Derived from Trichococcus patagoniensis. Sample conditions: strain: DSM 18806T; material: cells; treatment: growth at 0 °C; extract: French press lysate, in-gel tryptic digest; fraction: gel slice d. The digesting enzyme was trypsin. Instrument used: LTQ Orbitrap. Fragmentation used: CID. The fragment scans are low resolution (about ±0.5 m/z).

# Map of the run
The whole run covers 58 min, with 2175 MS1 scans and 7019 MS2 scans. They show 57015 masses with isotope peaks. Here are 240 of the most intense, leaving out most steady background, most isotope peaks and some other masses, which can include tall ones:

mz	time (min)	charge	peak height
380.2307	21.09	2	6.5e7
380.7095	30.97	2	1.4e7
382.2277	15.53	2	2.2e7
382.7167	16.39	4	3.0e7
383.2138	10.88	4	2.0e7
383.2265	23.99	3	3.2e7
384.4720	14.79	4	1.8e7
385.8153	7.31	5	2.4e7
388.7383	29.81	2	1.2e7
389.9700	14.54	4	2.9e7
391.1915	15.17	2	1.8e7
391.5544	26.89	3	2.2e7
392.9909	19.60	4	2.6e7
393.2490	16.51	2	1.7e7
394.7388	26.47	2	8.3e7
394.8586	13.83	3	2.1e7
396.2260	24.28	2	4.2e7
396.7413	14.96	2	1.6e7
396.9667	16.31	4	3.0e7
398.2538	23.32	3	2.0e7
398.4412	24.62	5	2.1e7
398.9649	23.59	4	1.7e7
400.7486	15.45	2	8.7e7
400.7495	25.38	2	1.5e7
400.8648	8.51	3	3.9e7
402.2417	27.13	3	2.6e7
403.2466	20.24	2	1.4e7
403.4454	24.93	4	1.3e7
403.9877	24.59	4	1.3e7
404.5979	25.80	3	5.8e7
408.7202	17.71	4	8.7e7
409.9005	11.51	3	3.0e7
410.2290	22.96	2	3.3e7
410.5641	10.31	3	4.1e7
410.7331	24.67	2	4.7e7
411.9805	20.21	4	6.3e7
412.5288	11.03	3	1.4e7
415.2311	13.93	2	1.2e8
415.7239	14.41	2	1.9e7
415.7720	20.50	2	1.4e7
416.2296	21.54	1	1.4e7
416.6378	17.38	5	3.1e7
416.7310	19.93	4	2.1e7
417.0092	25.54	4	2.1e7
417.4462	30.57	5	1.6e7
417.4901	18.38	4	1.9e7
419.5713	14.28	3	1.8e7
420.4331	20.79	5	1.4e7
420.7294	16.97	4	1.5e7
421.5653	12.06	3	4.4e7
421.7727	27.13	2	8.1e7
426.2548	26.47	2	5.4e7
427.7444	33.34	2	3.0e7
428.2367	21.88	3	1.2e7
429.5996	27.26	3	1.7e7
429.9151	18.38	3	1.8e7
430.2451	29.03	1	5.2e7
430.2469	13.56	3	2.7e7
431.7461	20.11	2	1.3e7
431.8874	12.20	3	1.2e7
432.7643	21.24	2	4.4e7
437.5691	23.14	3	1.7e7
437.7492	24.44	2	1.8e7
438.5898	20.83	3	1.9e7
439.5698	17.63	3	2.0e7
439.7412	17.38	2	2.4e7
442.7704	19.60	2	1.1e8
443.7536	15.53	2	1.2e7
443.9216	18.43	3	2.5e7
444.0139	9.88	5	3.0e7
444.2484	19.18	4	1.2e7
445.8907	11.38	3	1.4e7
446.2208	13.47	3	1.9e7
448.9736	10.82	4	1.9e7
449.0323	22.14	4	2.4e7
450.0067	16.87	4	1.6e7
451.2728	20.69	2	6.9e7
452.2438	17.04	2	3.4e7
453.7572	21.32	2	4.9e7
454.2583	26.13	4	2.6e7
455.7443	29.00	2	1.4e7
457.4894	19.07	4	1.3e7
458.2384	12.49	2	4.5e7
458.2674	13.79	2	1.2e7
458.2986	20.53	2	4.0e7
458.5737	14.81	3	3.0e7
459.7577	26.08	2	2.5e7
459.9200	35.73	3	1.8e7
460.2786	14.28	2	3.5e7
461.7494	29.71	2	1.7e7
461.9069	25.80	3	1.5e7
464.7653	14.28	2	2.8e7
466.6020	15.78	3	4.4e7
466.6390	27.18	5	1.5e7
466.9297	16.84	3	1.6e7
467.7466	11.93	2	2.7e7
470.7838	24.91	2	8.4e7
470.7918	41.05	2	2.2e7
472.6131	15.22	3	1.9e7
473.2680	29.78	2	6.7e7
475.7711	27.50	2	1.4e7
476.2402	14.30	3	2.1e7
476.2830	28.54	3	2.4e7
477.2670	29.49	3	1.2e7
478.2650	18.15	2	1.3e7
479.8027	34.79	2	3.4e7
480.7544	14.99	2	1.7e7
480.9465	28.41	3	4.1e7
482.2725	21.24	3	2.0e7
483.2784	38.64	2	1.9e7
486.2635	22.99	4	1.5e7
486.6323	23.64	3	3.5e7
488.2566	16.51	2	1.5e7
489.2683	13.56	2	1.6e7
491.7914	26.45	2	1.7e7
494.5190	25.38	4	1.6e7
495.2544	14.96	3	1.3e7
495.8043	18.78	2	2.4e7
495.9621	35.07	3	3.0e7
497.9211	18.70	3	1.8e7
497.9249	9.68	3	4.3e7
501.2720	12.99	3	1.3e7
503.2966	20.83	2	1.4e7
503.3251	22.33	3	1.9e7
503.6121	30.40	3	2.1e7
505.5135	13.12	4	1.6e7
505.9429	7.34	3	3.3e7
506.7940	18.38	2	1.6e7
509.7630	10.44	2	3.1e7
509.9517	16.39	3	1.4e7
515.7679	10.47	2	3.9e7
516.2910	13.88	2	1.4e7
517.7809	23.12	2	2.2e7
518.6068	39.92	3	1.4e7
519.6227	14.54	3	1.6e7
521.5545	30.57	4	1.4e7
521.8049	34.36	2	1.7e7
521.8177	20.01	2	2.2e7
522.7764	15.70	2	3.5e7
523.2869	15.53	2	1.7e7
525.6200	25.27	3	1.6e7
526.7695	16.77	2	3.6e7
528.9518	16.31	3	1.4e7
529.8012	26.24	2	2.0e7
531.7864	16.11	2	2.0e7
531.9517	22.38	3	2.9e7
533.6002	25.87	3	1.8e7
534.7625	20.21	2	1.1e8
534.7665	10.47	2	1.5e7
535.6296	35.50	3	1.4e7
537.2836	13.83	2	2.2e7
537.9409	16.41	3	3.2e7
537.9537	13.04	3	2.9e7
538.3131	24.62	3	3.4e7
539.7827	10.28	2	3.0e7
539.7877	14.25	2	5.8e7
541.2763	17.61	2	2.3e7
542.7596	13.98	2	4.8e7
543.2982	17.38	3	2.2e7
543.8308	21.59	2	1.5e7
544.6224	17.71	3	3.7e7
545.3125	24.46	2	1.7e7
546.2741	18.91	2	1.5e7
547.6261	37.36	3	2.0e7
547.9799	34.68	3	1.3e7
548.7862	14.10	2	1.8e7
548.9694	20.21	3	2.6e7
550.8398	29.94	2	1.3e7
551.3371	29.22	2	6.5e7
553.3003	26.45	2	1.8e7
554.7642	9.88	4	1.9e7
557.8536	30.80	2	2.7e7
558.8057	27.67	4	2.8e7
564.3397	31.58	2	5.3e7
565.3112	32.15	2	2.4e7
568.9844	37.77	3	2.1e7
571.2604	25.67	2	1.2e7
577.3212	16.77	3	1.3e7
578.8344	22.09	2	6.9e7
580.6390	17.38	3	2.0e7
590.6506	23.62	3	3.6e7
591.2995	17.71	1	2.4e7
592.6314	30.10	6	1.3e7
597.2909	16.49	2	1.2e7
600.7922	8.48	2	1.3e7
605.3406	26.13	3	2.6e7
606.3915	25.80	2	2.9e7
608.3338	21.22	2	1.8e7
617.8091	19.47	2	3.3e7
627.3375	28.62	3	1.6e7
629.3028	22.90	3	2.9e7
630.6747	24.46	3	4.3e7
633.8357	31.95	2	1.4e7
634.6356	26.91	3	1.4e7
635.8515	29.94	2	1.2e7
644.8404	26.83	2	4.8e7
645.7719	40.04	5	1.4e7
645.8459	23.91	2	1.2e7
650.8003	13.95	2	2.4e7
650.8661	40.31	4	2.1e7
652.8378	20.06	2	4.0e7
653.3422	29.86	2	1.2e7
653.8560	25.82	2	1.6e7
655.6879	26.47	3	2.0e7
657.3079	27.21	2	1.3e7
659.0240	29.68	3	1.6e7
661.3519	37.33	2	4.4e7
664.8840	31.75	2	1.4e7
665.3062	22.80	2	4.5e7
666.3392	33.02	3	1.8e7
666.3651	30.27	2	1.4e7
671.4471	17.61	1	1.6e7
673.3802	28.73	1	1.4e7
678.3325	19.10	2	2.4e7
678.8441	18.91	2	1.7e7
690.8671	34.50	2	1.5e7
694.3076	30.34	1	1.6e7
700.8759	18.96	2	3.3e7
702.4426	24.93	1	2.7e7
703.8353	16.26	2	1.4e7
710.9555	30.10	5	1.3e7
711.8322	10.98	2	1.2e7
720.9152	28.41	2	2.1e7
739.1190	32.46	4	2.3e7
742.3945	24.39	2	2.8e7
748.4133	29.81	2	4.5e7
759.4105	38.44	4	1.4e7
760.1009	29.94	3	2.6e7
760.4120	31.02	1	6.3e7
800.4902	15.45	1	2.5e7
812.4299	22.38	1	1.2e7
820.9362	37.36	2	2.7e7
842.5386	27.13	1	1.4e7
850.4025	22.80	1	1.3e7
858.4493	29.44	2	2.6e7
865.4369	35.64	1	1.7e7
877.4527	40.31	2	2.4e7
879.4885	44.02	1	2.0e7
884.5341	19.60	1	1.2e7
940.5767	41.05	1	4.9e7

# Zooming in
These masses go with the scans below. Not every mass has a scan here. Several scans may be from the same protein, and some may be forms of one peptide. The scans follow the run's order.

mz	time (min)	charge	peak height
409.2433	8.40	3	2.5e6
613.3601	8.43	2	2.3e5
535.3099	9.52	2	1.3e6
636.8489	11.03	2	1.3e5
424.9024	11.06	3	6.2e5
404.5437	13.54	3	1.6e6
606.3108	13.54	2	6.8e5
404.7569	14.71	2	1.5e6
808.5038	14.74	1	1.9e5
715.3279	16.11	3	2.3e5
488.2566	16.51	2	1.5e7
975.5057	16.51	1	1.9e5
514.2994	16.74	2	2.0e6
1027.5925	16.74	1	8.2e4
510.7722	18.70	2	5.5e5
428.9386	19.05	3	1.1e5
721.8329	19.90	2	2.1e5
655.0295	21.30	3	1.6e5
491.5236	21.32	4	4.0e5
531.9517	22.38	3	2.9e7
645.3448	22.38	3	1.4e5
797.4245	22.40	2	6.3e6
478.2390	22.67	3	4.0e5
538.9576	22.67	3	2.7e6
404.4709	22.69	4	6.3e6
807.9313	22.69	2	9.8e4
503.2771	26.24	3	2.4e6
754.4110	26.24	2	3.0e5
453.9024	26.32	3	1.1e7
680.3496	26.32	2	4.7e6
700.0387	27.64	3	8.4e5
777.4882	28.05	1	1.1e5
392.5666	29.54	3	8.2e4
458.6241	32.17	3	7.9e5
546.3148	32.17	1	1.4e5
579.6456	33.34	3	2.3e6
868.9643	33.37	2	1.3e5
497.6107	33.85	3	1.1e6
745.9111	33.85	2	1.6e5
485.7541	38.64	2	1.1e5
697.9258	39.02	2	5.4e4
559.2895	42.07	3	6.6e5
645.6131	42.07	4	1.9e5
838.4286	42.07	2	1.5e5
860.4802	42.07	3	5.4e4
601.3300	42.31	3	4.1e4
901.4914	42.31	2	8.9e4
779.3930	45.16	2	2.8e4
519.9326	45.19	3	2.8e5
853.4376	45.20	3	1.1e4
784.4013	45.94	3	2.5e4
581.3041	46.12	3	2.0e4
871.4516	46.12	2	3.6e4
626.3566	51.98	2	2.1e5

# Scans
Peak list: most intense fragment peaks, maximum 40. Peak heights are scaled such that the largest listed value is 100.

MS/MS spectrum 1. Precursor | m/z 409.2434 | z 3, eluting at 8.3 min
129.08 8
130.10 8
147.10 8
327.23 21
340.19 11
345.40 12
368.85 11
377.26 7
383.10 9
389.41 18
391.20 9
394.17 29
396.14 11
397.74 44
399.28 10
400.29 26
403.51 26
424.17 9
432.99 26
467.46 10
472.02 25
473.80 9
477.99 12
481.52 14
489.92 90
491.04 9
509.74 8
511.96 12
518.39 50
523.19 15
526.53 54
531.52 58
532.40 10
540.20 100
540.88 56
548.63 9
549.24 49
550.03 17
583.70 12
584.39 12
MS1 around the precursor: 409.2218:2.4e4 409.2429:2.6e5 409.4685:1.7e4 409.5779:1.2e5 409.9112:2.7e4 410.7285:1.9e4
Candidate: RGLPVRGQNTK
Posterior probability: 99%
Runners-up: none
From: Small ribosomal subunit protein uS13 (rpsM, A0A2T5IP93)
Ion assignments: 147.10: y1 | 327.23: b3 | 340.19: b6++ | 368.85: b7++ | 424.17: b4 | 432.99: b8++ | 489.92: b9++ or y4 | 523.19: b5 | 540.20: b10++

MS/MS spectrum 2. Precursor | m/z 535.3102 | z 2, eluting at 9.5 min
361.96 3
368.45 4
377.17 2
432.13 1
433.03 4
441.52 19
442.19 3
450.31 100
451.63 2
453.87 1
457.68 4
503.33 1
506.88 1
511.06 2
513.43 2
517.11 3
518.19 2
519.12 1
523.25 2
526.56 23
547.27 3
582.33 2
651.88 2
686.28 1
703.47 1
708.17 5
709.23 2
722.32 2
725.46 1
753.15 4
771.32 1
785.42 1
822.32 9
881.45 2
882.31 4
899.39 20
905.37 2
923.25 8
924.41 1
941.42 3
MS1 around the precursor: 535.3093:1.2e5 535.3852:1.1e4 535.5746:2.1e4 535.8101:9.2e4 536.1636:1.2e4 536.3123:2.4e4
Candidate: GLPVRGQNTK
Posterior probability: 99%
Runners-up: none
From: Small ribosomal subunit protein uS13 (rpsM, A0A2T5IP93)
Ion assignments: 361.96: y3 | 450.31: y8++ | 547.27: y5 | 708.17: b7 | 709.23: b7 13C | 822.32: b8 | 881.45: y8-H2O | 882.31: y8-NH3 | 899.39: y8 | 923.25: b9 | 924.41: b9 13C

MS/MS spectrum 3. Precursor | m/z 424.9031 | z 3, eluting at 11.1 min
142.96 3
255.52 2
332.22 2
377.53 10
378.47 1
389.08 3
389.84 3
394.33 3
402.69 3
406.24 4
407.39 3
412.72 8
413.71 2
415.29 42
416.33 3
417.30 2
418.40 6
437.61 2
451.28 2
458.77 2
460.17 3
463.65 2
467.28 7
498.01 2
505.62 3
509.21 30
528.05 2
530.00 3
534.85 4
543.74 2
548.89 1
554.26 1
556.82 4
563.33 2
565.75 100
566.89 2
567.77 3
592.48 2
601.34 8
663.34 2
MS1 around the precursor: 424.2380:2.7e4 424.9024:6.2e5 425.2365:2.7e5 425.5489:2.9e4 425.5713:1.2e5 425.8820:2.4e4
Candidate: AAITEAREQGVK
Posterior probability: 99%
Runners-up: none
From: Sugar-phosphatase (C8U37_11727, A0A2T5IF16)
Ion assignments: 142.96: b2 | 377.53: y10+++ | 394.33: y7++ | 412.72: b8-H2O++ | 458.77: y8++ | 509.21: y9++ | 565.75: y10++ | 601.34: y11++

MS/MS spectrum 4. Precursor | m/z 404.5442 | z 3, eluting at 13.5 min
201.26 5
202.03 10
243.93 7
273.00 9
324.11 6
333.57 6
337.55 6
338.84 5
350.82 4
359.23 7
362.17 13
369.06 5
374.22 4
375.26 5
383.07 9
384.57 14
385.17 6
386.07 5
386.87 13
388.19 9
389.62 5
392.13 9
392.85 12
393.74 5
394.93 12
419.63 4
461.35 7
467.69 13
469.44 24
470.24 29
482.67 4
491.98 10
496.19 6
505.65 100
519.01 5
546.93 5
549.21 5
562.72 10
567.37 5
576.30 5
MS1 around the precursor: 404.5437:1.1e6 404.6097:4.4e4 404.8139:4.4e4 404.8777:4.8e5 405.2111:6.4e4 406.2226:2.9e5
Candidate: SNAESGVAHAIR
Posterior probability: 99%
Runners-up: none
From: Sugar-phosphatase (C8U37_11727, A0A2T5IF16)
Ion assignments: 202.03: b2 | 273.00: b3 | 359.23: y3 | 362.17: y7++ | 470.24: y9++ | 496.19: y4 | 505.65: y10++ | 562.72: y11++ | 567.37: y5

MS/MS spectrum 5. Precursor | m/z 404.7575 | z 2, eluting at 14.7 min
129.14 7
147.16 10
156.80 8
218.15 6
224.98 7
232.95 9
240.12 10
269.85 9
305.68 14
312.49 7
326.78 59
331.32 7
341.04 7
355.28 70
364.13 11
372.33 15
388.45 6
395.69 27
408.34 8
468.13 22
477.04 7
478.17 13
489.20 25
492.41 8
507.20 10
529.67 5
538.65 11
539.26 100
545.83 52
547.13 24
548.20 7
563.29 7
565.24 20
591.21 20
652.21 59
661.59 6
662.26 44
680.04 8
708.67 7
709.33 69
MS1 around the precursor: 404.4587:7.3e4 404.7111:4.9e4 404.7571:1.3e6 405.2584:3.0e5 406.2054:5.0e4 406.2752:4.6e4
Candidate: VGIAHLAK
Posterior probability: 99%
Runners-up: none
From: Zinc transport system ATP-binding protein (C8U37_10215, A0A2T5IQ06)
Ion assignments: 147.16: y1 | 218.15: y2 | 326.78: y6++ | 341.04: b4 | 355.28: y7++ | 395.69: p-H2O++ | 468.13: y4 | 478.17: b5 | 539.26: y5 | 563.29: a6 | 591.21: b6 | 652.21: y6 | 662.26: b7 | 709.33: y7

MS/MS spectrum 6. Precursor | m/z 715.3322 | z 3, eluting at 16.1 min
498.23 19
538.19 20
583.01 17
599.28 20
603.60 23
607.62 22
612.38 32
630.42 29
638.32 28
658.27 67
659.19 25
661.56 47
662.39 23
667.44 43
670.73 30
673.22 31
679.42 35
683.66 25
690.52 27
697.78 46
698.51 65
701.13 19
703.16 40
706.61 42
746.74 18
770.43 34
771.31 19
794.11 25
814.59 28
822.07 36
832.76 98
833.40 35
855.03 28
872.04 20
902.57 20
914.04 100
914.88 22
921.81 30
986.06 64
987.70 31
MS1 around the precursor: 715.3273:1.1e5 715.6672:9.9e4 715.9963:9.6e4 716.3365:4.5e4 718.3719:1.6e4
Candidate: VAM(ox)YGDRPVAM(ox)VGC(cam)STNQR
Posterior probability: 99%
Runners-up: none
From: Acetyltransferase (GNAT) family protein (C8U37_10623, A0A2T5IM43)
Ion assignments: 498.23: y13+++ | 538.19: b5 | 612.38: b11++ | 690.52: b13++ | 746.74: y13++ | 770.43: b14++ | 832.76: y15++ | 914.04: y16++ | 987.70: y17++

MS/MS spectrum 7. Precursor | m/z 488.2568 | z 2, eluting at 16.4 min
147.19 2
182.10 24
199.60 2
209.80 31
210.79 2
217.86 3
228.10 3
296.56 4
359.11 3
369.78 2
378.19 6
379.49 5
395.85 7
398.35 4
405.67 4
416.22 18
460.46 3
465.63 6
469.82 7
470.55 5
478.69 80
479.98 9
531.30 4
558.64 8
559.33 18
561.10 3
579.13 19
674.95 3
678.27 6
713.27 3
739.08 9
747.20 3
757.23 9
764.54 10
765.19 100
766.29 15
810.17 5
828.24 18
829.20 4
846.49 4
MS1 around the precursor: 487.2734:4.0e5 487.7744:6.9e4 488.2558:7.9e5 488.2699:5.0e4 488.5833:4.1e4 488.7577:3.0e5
Candidate: (pyro)-QVSVYPTAK
Posterior probability: 90%
Runners-up: none
From: Large ribosomal subunit protein bL27 (rpmA, A0A2T5IR69)
Ion assignments: 217.86: y2 | 416.22: y4 | 479.98: p-NH3++ | 561.10: y5-H2O | 579.13: y5 | 678.27: y6 | 747.20: y7-H2O | 765.19: y7 | 766.29: y7 13C

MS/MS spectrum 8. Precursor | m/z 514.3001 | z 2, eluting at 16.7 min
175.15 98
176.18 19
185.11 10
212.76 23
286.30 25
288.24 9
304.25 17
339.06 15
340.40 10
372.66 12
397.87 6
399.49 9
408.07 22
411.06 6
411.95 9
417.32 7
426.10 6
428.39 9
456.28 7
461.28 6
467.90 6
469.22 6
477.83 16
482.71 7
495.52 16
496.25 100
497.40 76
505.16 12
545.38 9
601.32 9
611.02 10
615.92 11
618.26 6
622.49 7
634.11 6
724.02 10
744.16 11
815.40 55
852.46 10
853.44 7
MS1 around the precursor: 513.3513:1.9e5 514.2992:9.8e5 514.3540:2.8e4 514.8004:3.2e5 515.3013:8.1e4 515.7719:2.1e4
Candidate: VIAQAQLER
Posterior probability: 99%
Runners-up: none
From: Zinc transport system ATP-binding protein (C8U37_10215, A0A2T5IQ06)
Ion assignments: 175.15: y1 | 185.11: a2 | 212.76: b2 | 372.66: y6++ | 408.07: y7++ | 411.95: b4 | 505.16: p-H2O++ | 611.02: b6 | 615.92: y5 | 724.02: b7 | 744.16: y6 | 815.40: y7

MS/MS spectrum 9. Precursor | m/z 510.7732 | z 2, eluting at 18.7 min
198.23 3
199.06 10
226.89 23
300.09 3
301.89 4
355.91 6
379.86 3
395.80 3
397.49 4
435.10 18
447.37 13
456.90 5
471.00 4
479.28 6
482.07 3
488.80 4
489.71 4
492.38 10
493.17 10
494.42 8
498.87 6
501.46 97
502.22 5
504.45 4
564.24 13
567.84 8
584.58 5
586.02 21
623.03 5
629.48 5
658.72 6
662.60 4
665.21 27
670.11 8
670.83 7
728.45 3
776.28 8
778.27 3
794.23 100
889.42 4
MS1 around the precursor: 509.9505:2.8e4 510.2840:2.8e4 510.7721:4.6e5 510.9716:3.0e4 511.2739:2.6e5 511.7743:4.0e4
Candidate: LIETEPYR
Posterior probability: 98%
Runners-up: none
From: Acetyltransferase (GNAT) family protein (C8U37_10623, A0A2T5IM43)
Ion assignments: 199.06: a2 | 226.89: b2 | 355.91: b3 | 397.49: y6++ | 435.10: y3 | 456.90: b4 | 501.46: p-H2O++ | 564.24: y4 | 586.02: b5 | 665.21: y5 or b6-H2O | 776.28: y6-H2O | 794.23: y6

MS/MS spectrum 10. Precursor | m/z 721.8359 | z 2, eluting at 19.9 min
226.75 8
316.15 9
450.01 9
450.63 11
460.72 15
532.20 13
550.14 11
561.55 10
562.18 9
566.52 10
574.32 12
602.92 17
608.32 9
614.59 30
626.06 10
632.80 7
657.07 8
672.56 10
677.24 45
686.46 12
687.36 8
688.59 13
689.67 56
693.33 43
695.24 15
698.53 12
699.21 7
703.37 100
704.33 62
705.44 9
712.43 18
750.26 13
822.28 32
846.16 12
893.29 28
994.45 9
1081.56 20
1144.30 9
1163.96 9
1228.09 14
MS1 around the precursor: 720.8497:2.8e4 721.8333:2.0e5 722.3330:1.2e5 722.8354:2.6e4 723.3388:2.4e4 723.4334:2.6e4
Candidate: ITFSTAENEM(ox)QR
Posterior probability: 99%
Runners-up: none
From: Cytidylate kinase (cmk, A0A2T5ILL2)
Ion assignments: 450.01: y3 | 532.20: b5-H2O | 550.14: b5 | 562.18: y4-NH3 | 693.33: y5 | 750.26: b7 | 822.28: y6 | 893.29: y7 | 994.45: y8 | 1081.56: y9

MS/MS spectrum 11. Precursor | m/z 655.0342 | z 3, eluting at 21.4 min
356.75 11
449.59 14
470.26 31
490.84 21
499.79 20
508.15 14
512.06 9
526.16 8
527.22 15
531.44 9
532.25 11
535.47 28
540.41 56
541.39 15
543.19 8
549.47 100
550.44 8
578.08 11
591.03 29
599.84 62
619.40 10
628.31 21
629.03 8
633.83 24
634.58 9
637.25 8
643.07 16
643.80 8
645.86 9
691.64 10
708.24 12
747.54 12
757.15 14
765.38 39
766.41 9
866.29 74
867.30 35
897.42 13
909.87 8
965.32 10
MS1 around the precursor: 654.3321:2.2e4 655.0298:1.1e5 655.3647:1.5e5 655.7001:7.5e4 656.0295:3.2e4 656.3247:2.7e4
Candidate: LGAKRADGQTVTGGSILYR
Posterior probability: 90%
Runners-up: none
From: Large ribosomal subunit protein bL27 (rpmA, A0A2T5IR69)
Ion assignments: 356.75: b7++ | 449.59: b9++ | 490.84: b10-H2O++ | 499.79: b10++ | 508.15: b5-H2O | 526.16: b5 | 540.41: b11-H2O++ | 549.47: b11++ | 599.84: b12++ | 619.40: b13-H2O++ | 628.31: b13++ | 708.24: y6 | 757.15: b16++ | 765.38: y7 | 766.41: y7 13C | 866.29: y8 | 867.30: y8 13C | 897.42: b9 | 965.32: y9

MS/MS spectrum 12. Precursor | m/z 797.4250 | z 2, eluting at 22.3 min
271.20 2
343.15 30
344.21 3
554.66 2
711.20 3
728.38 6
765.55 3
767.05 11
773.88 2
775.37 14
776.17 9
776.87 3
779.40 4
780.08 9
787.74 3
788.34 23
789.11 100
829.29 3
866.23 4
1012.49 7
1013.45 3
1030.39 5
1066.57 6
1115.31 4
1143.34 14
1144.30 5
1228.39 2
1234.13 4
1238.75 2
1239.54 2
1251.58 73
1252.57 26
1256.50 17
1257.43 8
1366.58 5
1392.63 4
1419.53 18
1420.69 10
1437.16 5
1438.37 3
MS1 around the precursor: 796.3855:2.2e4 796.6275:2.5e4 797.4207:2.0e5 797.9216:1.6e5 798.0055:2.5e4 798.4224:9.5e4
Candidate: RADGQTVTGGSILYR
Posterior probability: 99%
Runners-up: none
From: Large ribosomal subunit protein bL27 (rpmA, A0A2T5IR69)
Ion assignments: 343.15: b3 | 711.20: b7-NH3 | 728.38: b7 | 788.34: p-H2O++ | 829.29: b8 | 866.23: y8 | 1012.49: b11-H2O | 1030.39: b11 | 1066.57: y10 | 1143.34: b12 | 1144.30: b12 13C | 1251.58: y12 | 1252.57: y12 13C | 1256.50: b13 | 1257.43: b13 13C | 1366.58: y13 | 1419.53: b14 | 1420.69: b14 13C

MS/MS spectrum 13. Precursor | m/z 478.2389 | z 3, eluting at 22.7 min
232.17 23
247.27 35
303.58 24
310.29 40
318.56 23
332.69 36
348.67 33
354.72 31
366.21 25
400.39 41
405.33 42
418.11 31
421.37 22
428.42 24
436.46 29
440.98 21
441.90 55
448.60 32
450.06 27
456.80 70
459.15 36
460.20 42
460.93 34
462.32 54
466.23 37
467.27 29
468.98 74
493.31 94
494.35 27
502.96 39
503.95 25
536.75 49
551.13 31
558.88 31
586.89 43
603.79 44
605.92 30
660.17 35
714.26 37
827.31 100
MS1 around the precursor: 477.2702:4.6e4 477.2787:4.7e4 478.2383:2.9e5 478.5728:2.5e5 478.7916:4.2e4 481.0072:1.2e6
Candidate: LNGHEIYLC(cam)TGR
Posterior probability: 99%
Runners-up: none
From: Cof subfamily protein (Haloacid dehalogenase superfamily) (C8U37_1161, A0A2T5IFP3)
Ion assignments: 232.17: y2 | 303.58: y5++ | 332.69: b6++ | 441.90: y7++ | 493.31: y4 | 494.35: y4 13C | 551.13: b5 | 603.79: y10++ | 660.17: y11++ | 827.31: b7

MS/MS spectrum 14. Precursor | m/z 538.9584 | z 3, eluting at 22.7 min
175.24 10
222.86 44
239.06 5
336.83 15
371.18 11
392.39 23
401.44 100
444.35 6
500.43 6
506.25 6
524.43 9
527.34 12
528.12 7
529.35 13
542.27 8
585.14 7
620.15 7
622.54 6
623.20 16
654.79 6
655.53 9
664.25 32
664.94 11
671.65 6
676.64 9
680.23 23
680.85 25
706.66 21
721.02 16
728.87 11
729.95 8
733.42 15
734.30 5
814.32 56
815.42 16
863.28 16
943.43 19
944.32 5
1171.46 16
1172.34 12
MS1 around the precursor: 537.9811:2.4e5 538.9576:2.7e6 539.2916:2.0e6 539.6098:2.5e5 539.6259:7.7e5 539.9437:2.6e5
Candidate: VRDLTNDELDRIR
Posterior probability: 99%
Runners-up: none
From: Small ribosomal subunit protein uS13 (rpsM, A0A2T5IP93)
Ion assignments: 175.24: y1 | 222.86: y3++ | 239.06: b2-NH3 | 336.83: y5++ | 371.18: b3 | 392.39: y6-H2O++ | 401.44: y6++ | 444.35: y3 | 506.25: y12+++ | 542.27: y4-NH3 | 585.14: b5 | 623.20: y10++ | 664.25: b11++ | 680.23: y11++ | 721.02: b12++ | 814.32: b7 | 815.42: b7 13C | 943.43: b8 | 944.32: b8 13C | 1171.46: b10 | 1172.34: b10 13C

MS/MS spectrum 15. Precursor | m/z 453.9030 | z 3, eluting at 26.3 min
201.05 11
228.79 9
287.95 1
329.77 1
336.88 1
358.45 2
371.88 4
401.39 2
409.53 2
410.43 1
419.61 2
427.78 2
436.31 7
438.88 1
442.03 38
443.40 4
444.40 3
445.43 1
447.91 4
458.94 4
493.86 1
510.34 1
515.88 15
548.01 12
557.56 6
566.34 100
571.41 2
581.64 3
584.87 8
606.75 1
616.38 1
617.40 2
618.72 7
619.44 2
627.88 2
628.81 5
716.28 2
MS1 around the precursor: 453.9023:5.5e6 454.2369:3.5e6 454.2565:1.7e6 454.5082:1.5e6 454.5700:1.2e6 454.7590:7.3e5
Candidate: DLTNDELDRIR
Posterior probability: 99%
Runners-up: none
From: Small ribosomal subunit protein uS13 (rpsM, A0A2T5IP93)
Ion assignments: 201.05: a2 | 515.88: y8++ | 566.34: y9++

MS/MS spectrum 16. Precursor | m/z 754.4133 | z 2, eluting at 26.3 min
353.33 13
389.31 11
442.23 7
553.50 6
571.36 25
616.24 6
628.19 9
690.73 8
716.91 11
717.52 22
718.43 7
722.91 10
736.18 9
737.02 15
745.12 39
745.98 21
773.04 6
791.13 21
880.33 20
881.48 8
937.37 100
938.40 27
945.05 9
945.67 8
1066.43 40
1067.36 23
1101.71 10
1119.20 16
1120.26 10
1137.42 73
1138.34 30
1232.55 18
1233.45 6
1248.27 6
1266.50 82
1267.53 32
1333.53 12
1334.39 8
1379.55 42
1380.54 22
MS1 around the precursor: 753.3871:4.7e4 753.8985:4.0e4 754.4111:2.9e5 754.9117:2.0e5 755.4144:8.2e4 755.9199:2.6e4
Candidate: KLEAEGYTNIITR
Posterior probability: 99%
Runners-up: none
From: GDP-L-fucose synthase (fcl, A0A2T5IQ35)
Ion assignments: 389.31: y3 | 442.23: b4 | 571.36: b5 | 616.24: y5 | 628.19: b6 | 690.73: y12++ | 745.12: p-H2O++ | 791.13: b7 | 880.33: y7 | 881.48: y7 13C | 937.37: y8 | 938.40: y8 13C | 1066.43: y9 | 1067.36: y9 13C | 1137.42: y10 | 1138.34: y10 13C | 1232.55: b11 | 1233.45: b11 13C | 1266.50: y11 | 1267.53: y11 13C | 1333.53: b12 | 1334.39: b12 13C | 1379.55: y12 | 1380.54: y12 13C

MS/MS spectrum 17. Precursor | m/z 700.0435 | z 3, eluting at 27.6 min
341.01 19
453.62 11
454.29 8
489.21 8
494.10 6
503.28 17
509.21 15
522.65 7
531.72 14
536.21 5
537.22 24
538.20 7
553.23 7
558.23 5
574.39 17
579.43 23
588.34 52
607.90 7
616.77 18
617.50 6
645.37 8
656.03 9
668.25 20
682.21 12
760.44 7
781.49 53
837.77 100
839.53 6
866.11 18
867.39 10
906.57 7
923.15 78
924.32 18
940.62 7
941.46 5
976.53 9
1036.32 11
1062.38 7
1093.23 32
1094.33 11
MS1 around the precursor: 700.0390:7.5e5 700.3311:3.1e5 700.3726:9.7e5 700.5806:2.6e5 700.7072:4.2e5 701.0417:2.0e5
Candidate: GTKIHPGTNVGIGGDDTLFAK
Posterior probability: 99%
Runners-up: none
From: Large ribosomal subunit protein bL27 (rpmA, A0A2T5IR69)
Ion assignments: 453.62: b9++ | 494.10: b10-H2O++ | 503.28: b10++ | 522.65: b11-H2O++ | 531.72: b11++ | 537.22: b5 | 538.20: b5 13C | 588.34: b12++ | 616.77: b13++ | 760.44: b16++ | 781.49: y16++ | 866.11: y8 | 867.39: b18++ | 906.57: y18++ | 923.15: y9 | 924.32: y9 13C | 940.62: b19++ | 976.53: b20++ | 1036.32: y10 | 1062.38: b11 | 1093.23: y11 | 1094.33: y11 13C

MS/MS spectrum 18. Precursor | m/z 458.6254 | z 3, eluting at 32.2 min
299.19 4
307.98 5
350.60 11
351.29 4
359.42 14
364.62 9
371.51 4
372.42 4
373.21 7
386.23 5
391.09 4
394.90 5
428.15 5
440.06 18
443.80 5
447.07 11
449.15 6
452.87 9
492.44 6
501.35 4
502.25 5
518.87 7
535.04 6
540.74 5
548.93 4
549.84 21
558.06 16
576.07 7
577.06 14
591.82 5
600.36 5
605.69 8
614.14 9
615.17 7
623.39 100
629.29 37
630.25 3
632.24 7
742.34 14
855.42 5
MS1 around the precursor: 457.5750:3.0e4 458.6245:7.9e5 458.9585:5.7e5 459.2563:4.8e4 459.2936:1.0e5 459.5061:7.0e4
Candidate: KFDKLIANAILK
Posterior probability: 99%
Runners-up: none
From: PH (Pleckstrin Homology) domain-containing protein (C8U37_10571, A0A2T5IMY1)
Ion assignments: 364.62: b6-NH3++ or b6-H2O++ | 391.09: b3 | 428.15: y8++ | 452.87: p-H2O+++ | 549.84: y10++ | 558.06: b10++ or y5 | 605.69: b11-H2O++ or b11-NH3++ | 623.39: y11++ | 629.29: y6 | 630.25: y6 13C | 632.24: b5 | 742.34: y7 | 855.42: y8

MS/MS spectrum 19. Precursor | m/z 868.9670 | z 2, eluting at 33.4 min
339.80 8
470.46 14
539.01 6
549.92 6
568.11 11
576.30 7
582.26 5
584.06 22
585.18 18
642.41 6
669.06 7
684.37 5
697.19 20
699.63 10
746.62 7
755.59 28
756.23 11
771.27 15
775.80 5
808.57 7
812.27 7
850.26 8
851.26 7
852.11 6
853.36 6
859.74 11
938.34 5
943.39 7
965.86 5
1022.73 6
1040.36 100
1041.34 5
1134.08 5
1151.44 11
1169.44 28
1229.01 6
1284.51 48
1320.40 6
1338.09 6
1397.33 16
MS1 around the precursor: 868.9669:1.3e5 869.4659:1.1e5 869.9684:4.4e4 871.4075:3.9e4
Candidate: LLLLDEPTASVDAHSR
Posterior probability: 99%
Runners-up: none
From: Zinc transport system ATP-binding protein (C8U37_10215, A0A2T5IQ06)
Ion assignments: 568.11: y5-NH3 | 576.30: y11-H2O++ | 585.18: y5 | 684.37: y6 | 697.19: b6 | 699.63: y13++ | 755.59: y14++ | 771.27: y7 | 812.27: y15++ | 859.74: p-H2O++ | 943.39: y9 | 1040.36: y10 | 1041.34: y10 13C | 1151.44: y11-H2O | 1169.44: y11 | 1284.51: y12

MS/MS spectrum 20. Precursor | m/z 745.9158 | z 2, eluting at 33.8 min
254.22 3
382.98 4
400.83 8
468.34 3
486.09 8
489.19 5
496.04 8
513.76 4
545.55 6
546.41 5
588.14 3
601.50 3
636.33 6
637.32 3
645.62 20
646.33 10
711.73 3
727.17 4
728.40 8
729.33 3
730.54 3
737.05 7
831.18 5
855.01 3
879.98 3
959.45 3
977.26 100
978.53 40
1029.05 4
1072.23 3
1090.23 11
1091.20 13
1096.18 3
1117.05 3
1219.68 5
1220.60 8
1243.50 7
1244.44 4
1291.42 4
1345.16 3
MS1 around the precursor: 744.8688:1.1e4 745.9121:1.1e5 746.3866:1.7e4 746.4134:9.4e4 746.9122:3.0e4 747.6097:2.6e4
Candidate: SLAELPEDKLFTK
Posterior probability: 99%
Runners-up: none
From: Sugar-phosphatase (C8U37_11727, A0A2T5IF16)
Ion assignments: 382.98: b4-H2O | 400.83: b4 | 486.09: a5 | 489.19: y8++ | 496.04: b5-H2O | 545.55: y9++ | 636.33: y5 | 637.32: y5 13C | 645.62: y11++ | 959.45: y8-H2O | 977.26: y8 | 1090.23: y9 | 1243.50: b11 | 1244.44: b11 13C

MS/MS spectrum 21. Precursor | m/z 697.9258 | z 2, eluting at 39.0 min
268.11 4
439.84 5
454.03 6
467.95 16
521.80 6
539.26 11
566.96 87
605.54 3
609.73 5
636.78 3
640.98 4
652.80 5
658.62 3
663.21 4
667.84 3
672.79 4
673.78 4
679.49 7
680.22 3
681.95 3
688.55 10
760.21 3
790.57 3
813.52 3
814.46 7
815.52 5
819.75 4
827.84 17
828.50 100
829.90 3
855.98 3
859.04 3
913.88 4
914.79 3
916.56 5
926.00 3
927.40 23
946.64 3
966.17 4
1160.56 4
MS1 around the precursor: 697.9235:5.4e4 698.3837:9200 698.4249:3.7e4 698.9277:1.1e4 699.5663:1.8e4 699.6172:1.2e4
Candidate: AILGLVPPTTGSIR
Posterior probability: 60%
Runners-up: none
From: Zinc transport system ATP-binding protein (C8U37_10215, A0A2T5IQ06), if the peptide is right
Ion assignments: 467.95: b5 | 539.26: a6 | 566.96: b6 | 688.55: p-H2O++ | 828.50: y8 | 927.40: y9

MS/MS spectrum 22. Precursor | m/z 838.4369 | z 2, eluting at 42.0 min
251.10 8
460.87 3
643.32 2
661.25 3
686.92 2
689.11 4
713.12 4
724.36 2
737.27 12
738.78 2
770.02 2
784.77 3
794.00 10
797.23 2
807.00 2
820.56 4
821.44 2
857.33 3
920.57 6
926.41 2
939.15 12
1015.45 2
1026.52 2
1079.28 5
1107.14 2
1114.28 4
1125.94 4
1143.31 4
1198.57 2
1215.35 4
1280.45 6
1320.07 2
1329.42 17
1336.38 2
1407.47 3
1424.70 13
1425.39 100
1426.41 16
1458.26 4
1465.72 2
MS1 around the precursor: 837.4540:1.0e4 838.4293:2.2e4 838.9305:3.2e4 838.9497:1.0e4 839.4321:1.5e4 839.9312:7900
Candidate: HLPITVYDGFWKEA
Posterior probability: 99%
Runners-up: none
From: NH(3)-dependent NAD(+) synthetase (nadE, A0A2T5IMI2)
Ion assignments: 251.10: b2 | 460.87: b4 | 643.32: b6-H2O | 661.25: b6 | 713.12: y12++ | 737.27: y6 | 770.02: y13++ | 794.00: b13++ | 939.15: b8 | 1114.28: y9 | 1143.31: b10 | 1215.35: y10 | 1329.42: b11 | 1407.47: y12-H2O | 1425.39: y12 | 1426.41: y12 13C

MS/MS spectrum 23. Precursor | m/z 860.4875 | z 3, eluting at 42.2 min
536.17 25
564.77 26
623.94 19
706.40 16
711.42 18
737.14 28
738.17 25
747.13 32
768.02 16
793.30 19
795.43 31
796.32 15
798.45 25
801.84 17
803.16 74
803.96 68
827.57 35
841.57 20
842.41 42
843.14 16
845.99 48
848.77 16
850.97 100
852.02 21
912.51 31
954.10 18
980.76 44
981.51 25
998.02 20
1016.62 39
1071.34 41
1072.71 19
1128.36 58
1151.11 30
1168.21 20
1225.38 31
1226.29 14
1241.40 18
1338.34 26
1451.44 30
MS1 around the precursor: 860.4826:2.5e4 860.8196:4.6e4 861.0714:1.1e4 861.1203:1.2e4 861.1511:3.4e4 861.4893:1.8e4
Candidate: VSFDVAHGEILGIIGPNGGGKSTLLK
Posterior probability: 90%
Runners-up: none
From: Zinc transport system ATP-binding protein (C8U37_10215, A0A2T5IQ06)
Ion assignments: 536.17: y11++ | 564.77: y12++ | 706.40: y15++ | 798.45: y24+++ | 803.16: y8 or b16++ | 827.57: y25+++ | 843.14: y9-NH3 | 912.51: y19++ | 980.76: y20++ | 1016.62: y21++ | 1071.34: y11 | 1128.36: y12 | 1168.21: b11 | 1225.38: b12 | 1226.29: b12 13C | 1241.40: y13 | 1338.34: b13 | 1451.44: b14

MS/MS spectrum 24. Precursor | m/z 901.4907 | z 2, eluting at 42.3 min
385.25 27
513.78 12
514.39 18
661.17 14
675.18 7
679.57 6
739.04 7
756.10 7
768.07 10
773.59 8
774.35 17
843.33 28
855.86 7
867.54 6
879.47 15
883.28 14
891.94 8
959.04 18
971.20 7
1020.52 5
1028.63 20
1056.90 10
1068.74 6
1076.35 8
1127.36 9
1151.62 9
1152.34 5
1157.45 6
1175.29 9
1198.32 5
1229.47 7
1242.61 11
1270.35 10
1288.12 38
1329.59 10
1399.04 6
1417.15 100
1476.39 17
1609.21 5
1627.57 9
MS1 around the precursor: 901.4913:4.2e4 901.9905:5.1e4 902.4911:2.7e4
Candidate: ILVFSDVGQSELEPIR
Posterior probability: 99%
Runners-up: none
From: Cof subfamily protein (Haloacid dehalogenase superfamily)/HAD superfamily hydrolase (TIGR01484 family) (C8U37_12317, A0A2T5IBP5)
Ion assignments: 385.25: y3 | 514.39: y4 | 675.18: b6 | 739.04: y13++ | 774.35: b7 | 843.33: y7 | 971.20: y8 | 1028.63: y9 or b10-H2O | 1127.36: y10 | 1157.45: b11-H2O | 1175.29: b11 | 1242.61: y11 | 1329.59: y12 | 1476.39: y13 | 1627.57: b15

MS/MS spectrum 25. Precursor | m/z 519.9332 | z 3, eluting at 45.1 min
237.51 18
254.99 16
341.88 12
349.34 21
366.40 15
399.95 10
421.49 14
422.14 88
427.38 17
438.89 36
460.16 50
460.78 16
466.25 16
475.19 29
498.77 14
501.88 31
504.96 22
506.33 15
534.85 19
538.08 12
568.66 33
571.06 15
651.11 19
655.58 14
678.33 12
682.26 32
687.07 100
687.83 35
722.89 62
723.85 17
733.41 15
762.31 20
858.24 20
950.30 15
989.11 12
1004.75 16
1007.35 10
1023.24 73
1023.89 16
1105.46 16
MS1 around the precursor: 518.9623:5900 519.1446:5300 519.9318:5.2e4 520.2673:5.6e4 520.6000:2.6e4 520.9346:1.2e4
Candidate: LAWKDFDFLGAM(ox)K
Posterior probability: 90%
Runners-up: none
From: Fructokinase (C8U37_1209, A0A2T5ID84)
Ion assignments: 341.88: y6++ | 422.14: y4 | 438.89: b7++ | 568.66: b9++ | 678.33: y11-H2O++ | 682.26: y6 | 687.07: y11++ | 722.89: y12++ | 858.24: b7-H2O | 1023.24: b8

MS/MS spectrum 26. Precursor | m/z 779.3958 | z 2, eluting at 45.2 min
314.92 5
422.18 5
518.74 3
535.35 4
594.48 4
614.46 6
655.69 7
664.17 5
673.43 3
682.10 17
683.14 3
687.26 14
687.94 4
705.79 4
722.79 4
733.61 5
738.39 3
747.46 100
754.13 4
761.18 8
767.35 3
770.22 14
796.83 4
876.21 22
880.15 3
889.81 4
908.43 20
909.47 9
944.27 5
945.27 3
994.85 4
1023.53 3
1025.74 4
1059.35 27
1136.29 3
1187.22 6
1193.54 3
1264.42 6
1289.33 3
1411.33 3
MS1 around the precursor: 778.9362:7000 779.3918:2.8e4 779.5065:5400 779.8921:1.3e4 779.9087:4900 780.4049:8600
Same neutral mass as scan 25, at another charge and at about the same time. The peaks in common include scan 25's b8, y4, y6, y11++ and y12++.
Candidate: LAWKDFDFLGAM(ox)K
Posterior probability: 99%
Runners-up: none
From: Fructokinase (C8U37_1209, A0A2T5ID84)
Ion assignments: 422.18: y4 | 535.35: y5 | 664.17: y6-H2O | 682.10: y6 | 683.14: y6 13C | 687.26: y11++ | 722.79: y12++ | 761.18: b6 | 770.22: p-H2O++ | 876.21: b7 | 944.27: y8 | 945.27: y8 13C | 1023.53: b8 | 1059.35: y9 | 1136.29: b9 | 1187.22: y10 | 1193.54: b10 | 1264.42: b11 | 1411.33: b12

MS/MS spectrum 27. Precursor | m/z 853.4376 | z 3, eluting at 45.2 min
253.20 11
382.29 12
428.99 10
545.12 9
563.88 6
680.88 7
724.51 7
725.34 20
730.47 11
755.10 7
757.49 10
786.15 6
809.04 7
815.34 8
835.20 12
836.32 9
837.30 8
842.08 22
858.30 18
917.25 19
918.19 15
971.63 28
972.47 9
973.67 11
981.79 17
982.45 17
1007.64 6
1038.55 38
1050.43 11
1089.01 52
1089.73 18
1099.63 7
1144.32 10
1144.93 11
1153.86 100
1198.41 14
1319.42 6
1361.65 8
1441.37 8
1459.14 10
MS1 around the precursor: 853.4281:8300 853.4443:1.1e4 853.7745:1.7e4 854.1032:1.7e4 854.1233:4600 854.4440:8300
Candidate: DHETLEPVEYFVKLPTDIQER
Posterior probability: 99%
Runners-up: none
From: Uracil phosphoribosyltransferase (upp, A0A2T5IN55)
Ion assignments: 253.20: b2 | 382.29: b3 | 545.12: y4 | 680.88: b11++ | 725.34: b6 | 730.47: b12++ | 755.10: y12++ | 815.34: y20+++ | 842.08: b14-H2O++ | 858.30: y7 | 971.63: y8 | 972.47: y8 13C | 982.45: y16++ | 1007.64: b17++ | 1038.55: y17++ | 1050.43: b9 | 1089.01: y18++ | 1099.63: y9 | 1153.86: y19++

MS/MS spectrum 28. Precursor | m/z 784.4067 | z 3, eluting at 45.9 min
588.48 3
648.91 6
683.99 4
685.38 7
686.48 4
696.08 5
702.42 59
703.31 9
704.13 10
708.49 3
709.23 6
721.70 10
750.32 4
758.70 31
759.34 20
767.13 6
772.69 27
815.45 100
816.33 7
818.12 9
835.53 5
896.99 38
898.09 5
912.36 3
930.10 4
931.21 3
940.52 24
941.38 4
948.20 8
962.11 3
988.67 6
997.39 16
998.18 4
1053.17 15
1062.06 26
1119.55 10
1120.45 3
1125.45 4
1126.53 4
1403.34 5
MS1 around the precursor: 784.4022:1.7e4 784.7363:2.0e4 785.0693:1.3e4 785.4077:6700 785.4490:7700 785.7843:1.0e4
Candidate: LDENSYILPGLGDAGDRLFGTK
Posterior probability: 90%
Runners-up: none
From: Uracil phosphoribosyltransferase (upp, A0A2T5IN55)
Ion assignments: 685.38: b13-H2O++ | 702.42: y14++ | 708.49: y20+++ | 759.34: y15++ | 815.45: y16++ | 835.53: b7 | 896.99: y17++ | 940.52: y18++ | 948.20: b8 | 997.39: y19++ | 1062.06: y20++ | 1119.55: y21++

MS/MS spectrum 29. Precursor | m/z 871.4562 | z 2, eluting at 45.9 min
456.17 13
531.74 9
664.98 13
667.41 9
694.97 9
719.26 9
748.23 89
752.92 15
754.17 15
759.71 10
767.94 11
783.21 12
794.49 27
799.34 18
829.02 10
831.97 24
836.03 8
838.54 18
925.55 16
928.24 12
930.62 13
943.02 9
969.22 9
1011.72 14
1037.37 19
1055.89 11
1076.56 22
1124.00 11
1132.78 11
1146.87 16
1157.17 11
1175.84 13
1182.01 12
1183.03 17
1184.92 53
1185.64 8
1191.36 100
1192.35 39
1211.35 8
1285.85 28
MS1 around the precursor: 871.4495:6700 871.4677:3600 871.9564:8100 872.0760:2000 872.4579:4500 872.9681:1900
Candidate: DMPLEDIEIETPLVK
Posterior probability: 90%
Runners-up: none
From: Uracil phosphoribosyltransferase (upp, A0A2T5IN55)
Ion assignments: 456.17: y4 | 748.23: y13++ | 799.34: y7 | 928.24: y8

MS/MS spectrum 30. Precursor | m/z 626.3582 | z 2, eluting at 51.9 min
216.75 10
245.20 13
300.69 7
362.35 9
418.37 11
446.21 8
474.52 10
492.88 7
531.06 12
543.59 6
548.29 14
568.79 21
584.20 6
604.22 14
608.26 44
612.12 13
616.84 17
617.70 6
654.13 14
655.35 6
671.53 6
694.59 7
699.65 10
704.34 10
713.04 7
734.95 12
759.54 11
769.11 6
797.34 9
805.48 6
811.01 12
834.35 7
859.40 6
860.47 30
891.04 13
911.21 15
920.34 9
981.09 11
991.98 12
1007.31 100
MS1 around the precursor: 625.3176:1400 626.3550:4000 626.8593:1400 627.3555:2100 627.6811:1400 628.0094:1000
Candidate: LMFTDILGTIK
Posterior probability: 99%
Runners-up: none
From: Glutamine synthetase (C8U37_111101, A0A2T5IJL2)
Ion assignments: 245.20: b2 | 418.37: y4 | 608.26: b5 | 759.54: y7 | 834.35: b7 | 860.47: y8 | 1007.31: y9

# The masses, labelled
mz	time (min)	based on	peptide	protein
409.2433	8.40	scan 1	RGLPVRGQNTK	rpsM
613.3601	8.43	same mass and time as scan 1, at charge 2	RGLPVRGQNTK	rpsM
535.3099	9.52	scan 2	GLPVRGQNTK	rpsM
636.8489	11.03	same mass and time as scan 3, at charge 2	AAITEAREQGVK	Sugar-phosphatase (A0A2T5IF16)
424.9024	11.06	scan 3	AAITEAREQGVK	Sugar-phosphatase (A0A2T5IF16)
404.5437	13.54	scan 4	SNAESGVAHAIR	Sugar-phosphatase (A0A2T5IF16)
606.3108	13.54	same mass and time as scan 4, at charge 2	SNAESGVAHAIR	Sugar-phosphatase (A0A2T5IF16)
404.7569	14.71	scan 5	VGIAHLAK	Zinc transport system ATP-binding protein (A0A2T5IQ06)
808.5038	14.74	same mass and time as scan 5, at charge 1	VGIAHLAK	Zinc transport system ATP-binding protein (A0A2T5IQ06)
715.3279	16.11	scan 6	VAM(ox)YGDRPVAM(ox)VGC(cam)STNQR	Acetyltransferase (GNAT) family protein (A0A2T5IM43)
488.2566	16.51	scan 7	(pyro)-QVSVYPTAK	rpmA
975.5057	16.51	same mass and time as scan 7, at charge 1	(pyro)-QVSVYPTAK	rpmA
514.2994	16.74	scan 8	VIAQAQLER	Zinc transport system ATP-binding protein (A0A2T5IQ06)
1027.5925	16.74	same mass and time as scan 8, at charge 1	VIAQAQLER	Zinc transport system ATP-binding protein (A0A2T5IQ06)
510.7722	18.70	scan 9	LIETEPYR	Acetyltransferase (GNAT) family protein (A0A2T5IM43)
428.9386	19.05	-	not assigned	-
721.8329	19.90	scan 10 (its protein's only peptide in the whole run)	ITFSTAENEM(ox)QR	cmk (rests on one peptide)
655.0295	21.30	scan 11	LGAKRADGQTVTGGSILYR	rpmA
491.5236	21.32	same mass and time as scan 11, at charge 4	LGAKRADGQTVTGGSILYR	rpmA
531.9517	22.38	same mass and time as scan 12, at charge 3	RADGQTVTGGSILYR	rpmA
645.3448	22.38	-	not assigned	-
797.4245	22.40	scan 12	RADGQTVTGGSILYR	rpmA
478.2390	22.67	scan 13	LNGHEIYLC(cam)TGR	Cof subfamily protein (Haloacid dehalogenase superfamily) (A0A2T5IFP3)
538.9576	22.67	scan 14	VRDLTNDELDRIR	rpsM
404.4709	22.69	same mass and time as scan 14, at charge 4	VRDLTNDELDRIR	rpsM
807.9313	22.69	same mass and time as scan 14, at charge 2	VRDLTNDELDRIR	rpsM
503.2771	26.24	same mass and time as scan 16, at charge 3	KLEAEGYTNIITR	fcl
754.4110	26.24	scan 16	KLEAEGYTNIITR	fcl
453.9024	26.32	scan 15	DLTNDELDRIR	rpsM
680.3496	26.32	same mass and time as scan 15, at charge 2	DLTNDELDRIR	rpsM
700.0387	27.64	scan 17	GTKIHPGTNVGIGGDDTLFAK	rpmA
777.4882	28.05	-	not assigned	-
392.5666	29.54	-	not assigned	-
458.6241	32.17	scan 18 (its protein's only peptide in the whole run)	KFDKLIANAILK	PH (Pleckstrin Homology) domain-containing protein (A0A2T5IMY1) (rests on one peptide)
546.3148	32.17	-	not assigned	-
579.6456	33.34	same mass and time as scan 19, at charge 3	LLLLDEPTASVDAHSR	Zinc transport system ATP-binding protein (A0A2T5IQ06)
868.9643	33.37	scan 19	LLLLDEPTASVDAHSR	Zinc transport system ATP-binding protein (A0A2T5IQ06)
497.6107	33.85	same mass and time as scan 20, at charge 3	SLAELPEDKLFTK	Sugar-phosphatase (A0A2T5IF16)
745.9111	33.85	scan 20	SLAELPEDKLFTK	Sugar-phosphatase (A0A2T5IF16)
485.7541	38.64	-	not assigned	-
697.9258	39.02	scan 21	AILGLVPPTTGSIR (uncertain)	Zinc transport system ATP-binding protein (A0A2T5IQ06), if the peptide is right
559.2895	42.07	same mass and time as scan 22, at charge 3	HLPITVYDGFWKEA	nadE
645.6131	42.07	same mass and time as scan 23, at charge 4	VSFDVAHGEILGIIGPNGGGKSTLLK	Zinc transport system ATP-binding protein (A0A2T5IQ06)
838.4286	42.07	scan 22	HLPITVYDGFWKEA	nadE
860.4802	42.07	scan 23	VSFDVAHGEILGIIGPNGGGKSTLLK	Zinc transport system ATP-binding protein (A0A2T5IQ06)
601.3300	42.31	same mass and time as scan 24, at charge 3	ILVFSDVGQSELEPIR	Cof subfamily protein (Haloacid dehalogenase superfamily)/HAD superfamily hydrolase (TIGR01484 family) (A0A2T5IBP5)
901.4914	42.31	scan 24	ILVFSDVGQSELEPIR	Cof subfamily protein (Haloacid dehalogenase superfamily)/HAD superfamily hydrolase (TIGR01484 family) (A0A2T5IBP5)
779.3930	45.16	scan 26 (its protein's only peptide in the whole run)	LAWKDFDFLGAM(ox)K	Fructokinase (A0A2T5ID84) (rests on one peptide)
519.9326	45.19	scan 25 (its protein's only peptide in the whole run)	LAWKDFDFLGAM(ox)K	Fructokinase (A0A2T5ID84) (rests on one peptide)
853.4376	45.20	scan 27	DHETLEPVEYFVKLPTDIQER	upp
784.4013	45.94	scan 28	LDENSYILPGLGDAGDRLFGTK	upp
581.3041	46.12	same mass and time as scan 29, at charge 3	DMPLEDIEIETPLVK	upp
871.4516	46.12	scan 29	DMPLEDIEIETPLVK	upp
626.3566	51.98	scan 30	LMFTDILGTIK	Glutamine synthetase (A0A2T5IJL2)

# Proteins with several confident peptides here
- Scans 1, 2, 14 and 15: 4 peptides of Small ribosomal subunit protein uS13 (rpsM, A0A2T5IP93). These scans cover residues 45-57 and 93-103 of its 121 residues.
- Scans 3, 4 and 20: 3 peptides of Sugar-phosphatase (C8U37_11727, A0A2T5IF16). These scans cover residues 27-38, 141-153 and 254-265 of its 270 residues.
- Scans 5, 8, 19 and 23: 4 peptides of Zinc transport system ATP-binding protein (C8U37_10215, A0A2T5IQ06). These scans cover residues 24-49, 118-134 and 160-175 of its 257 residues. Scan 21 may belong here too.
- Scans 6 and 9: 2 peptides of Acetyltransferase (GNAT) family protein (C8U37_10623, A0A2T5IM43). These scans cover residues 57-75 and 140-147 of its 203 residues.
- Scans 7, 11, 12 and 17: 4 peptides of Large ribosomal subunit protein bL27 (rpmA, A0A2T5IR69). These scans cover residues 29-47, 50-70 and 86-94 of its 94 residues.
- Scans 27, 28 and 29: 3 peptides of Uracil phosphoribosyltransferase (upp, A0A2T5IN55). These scans cover residues 41-55, 99-119 and 184-205 of its 205 residues.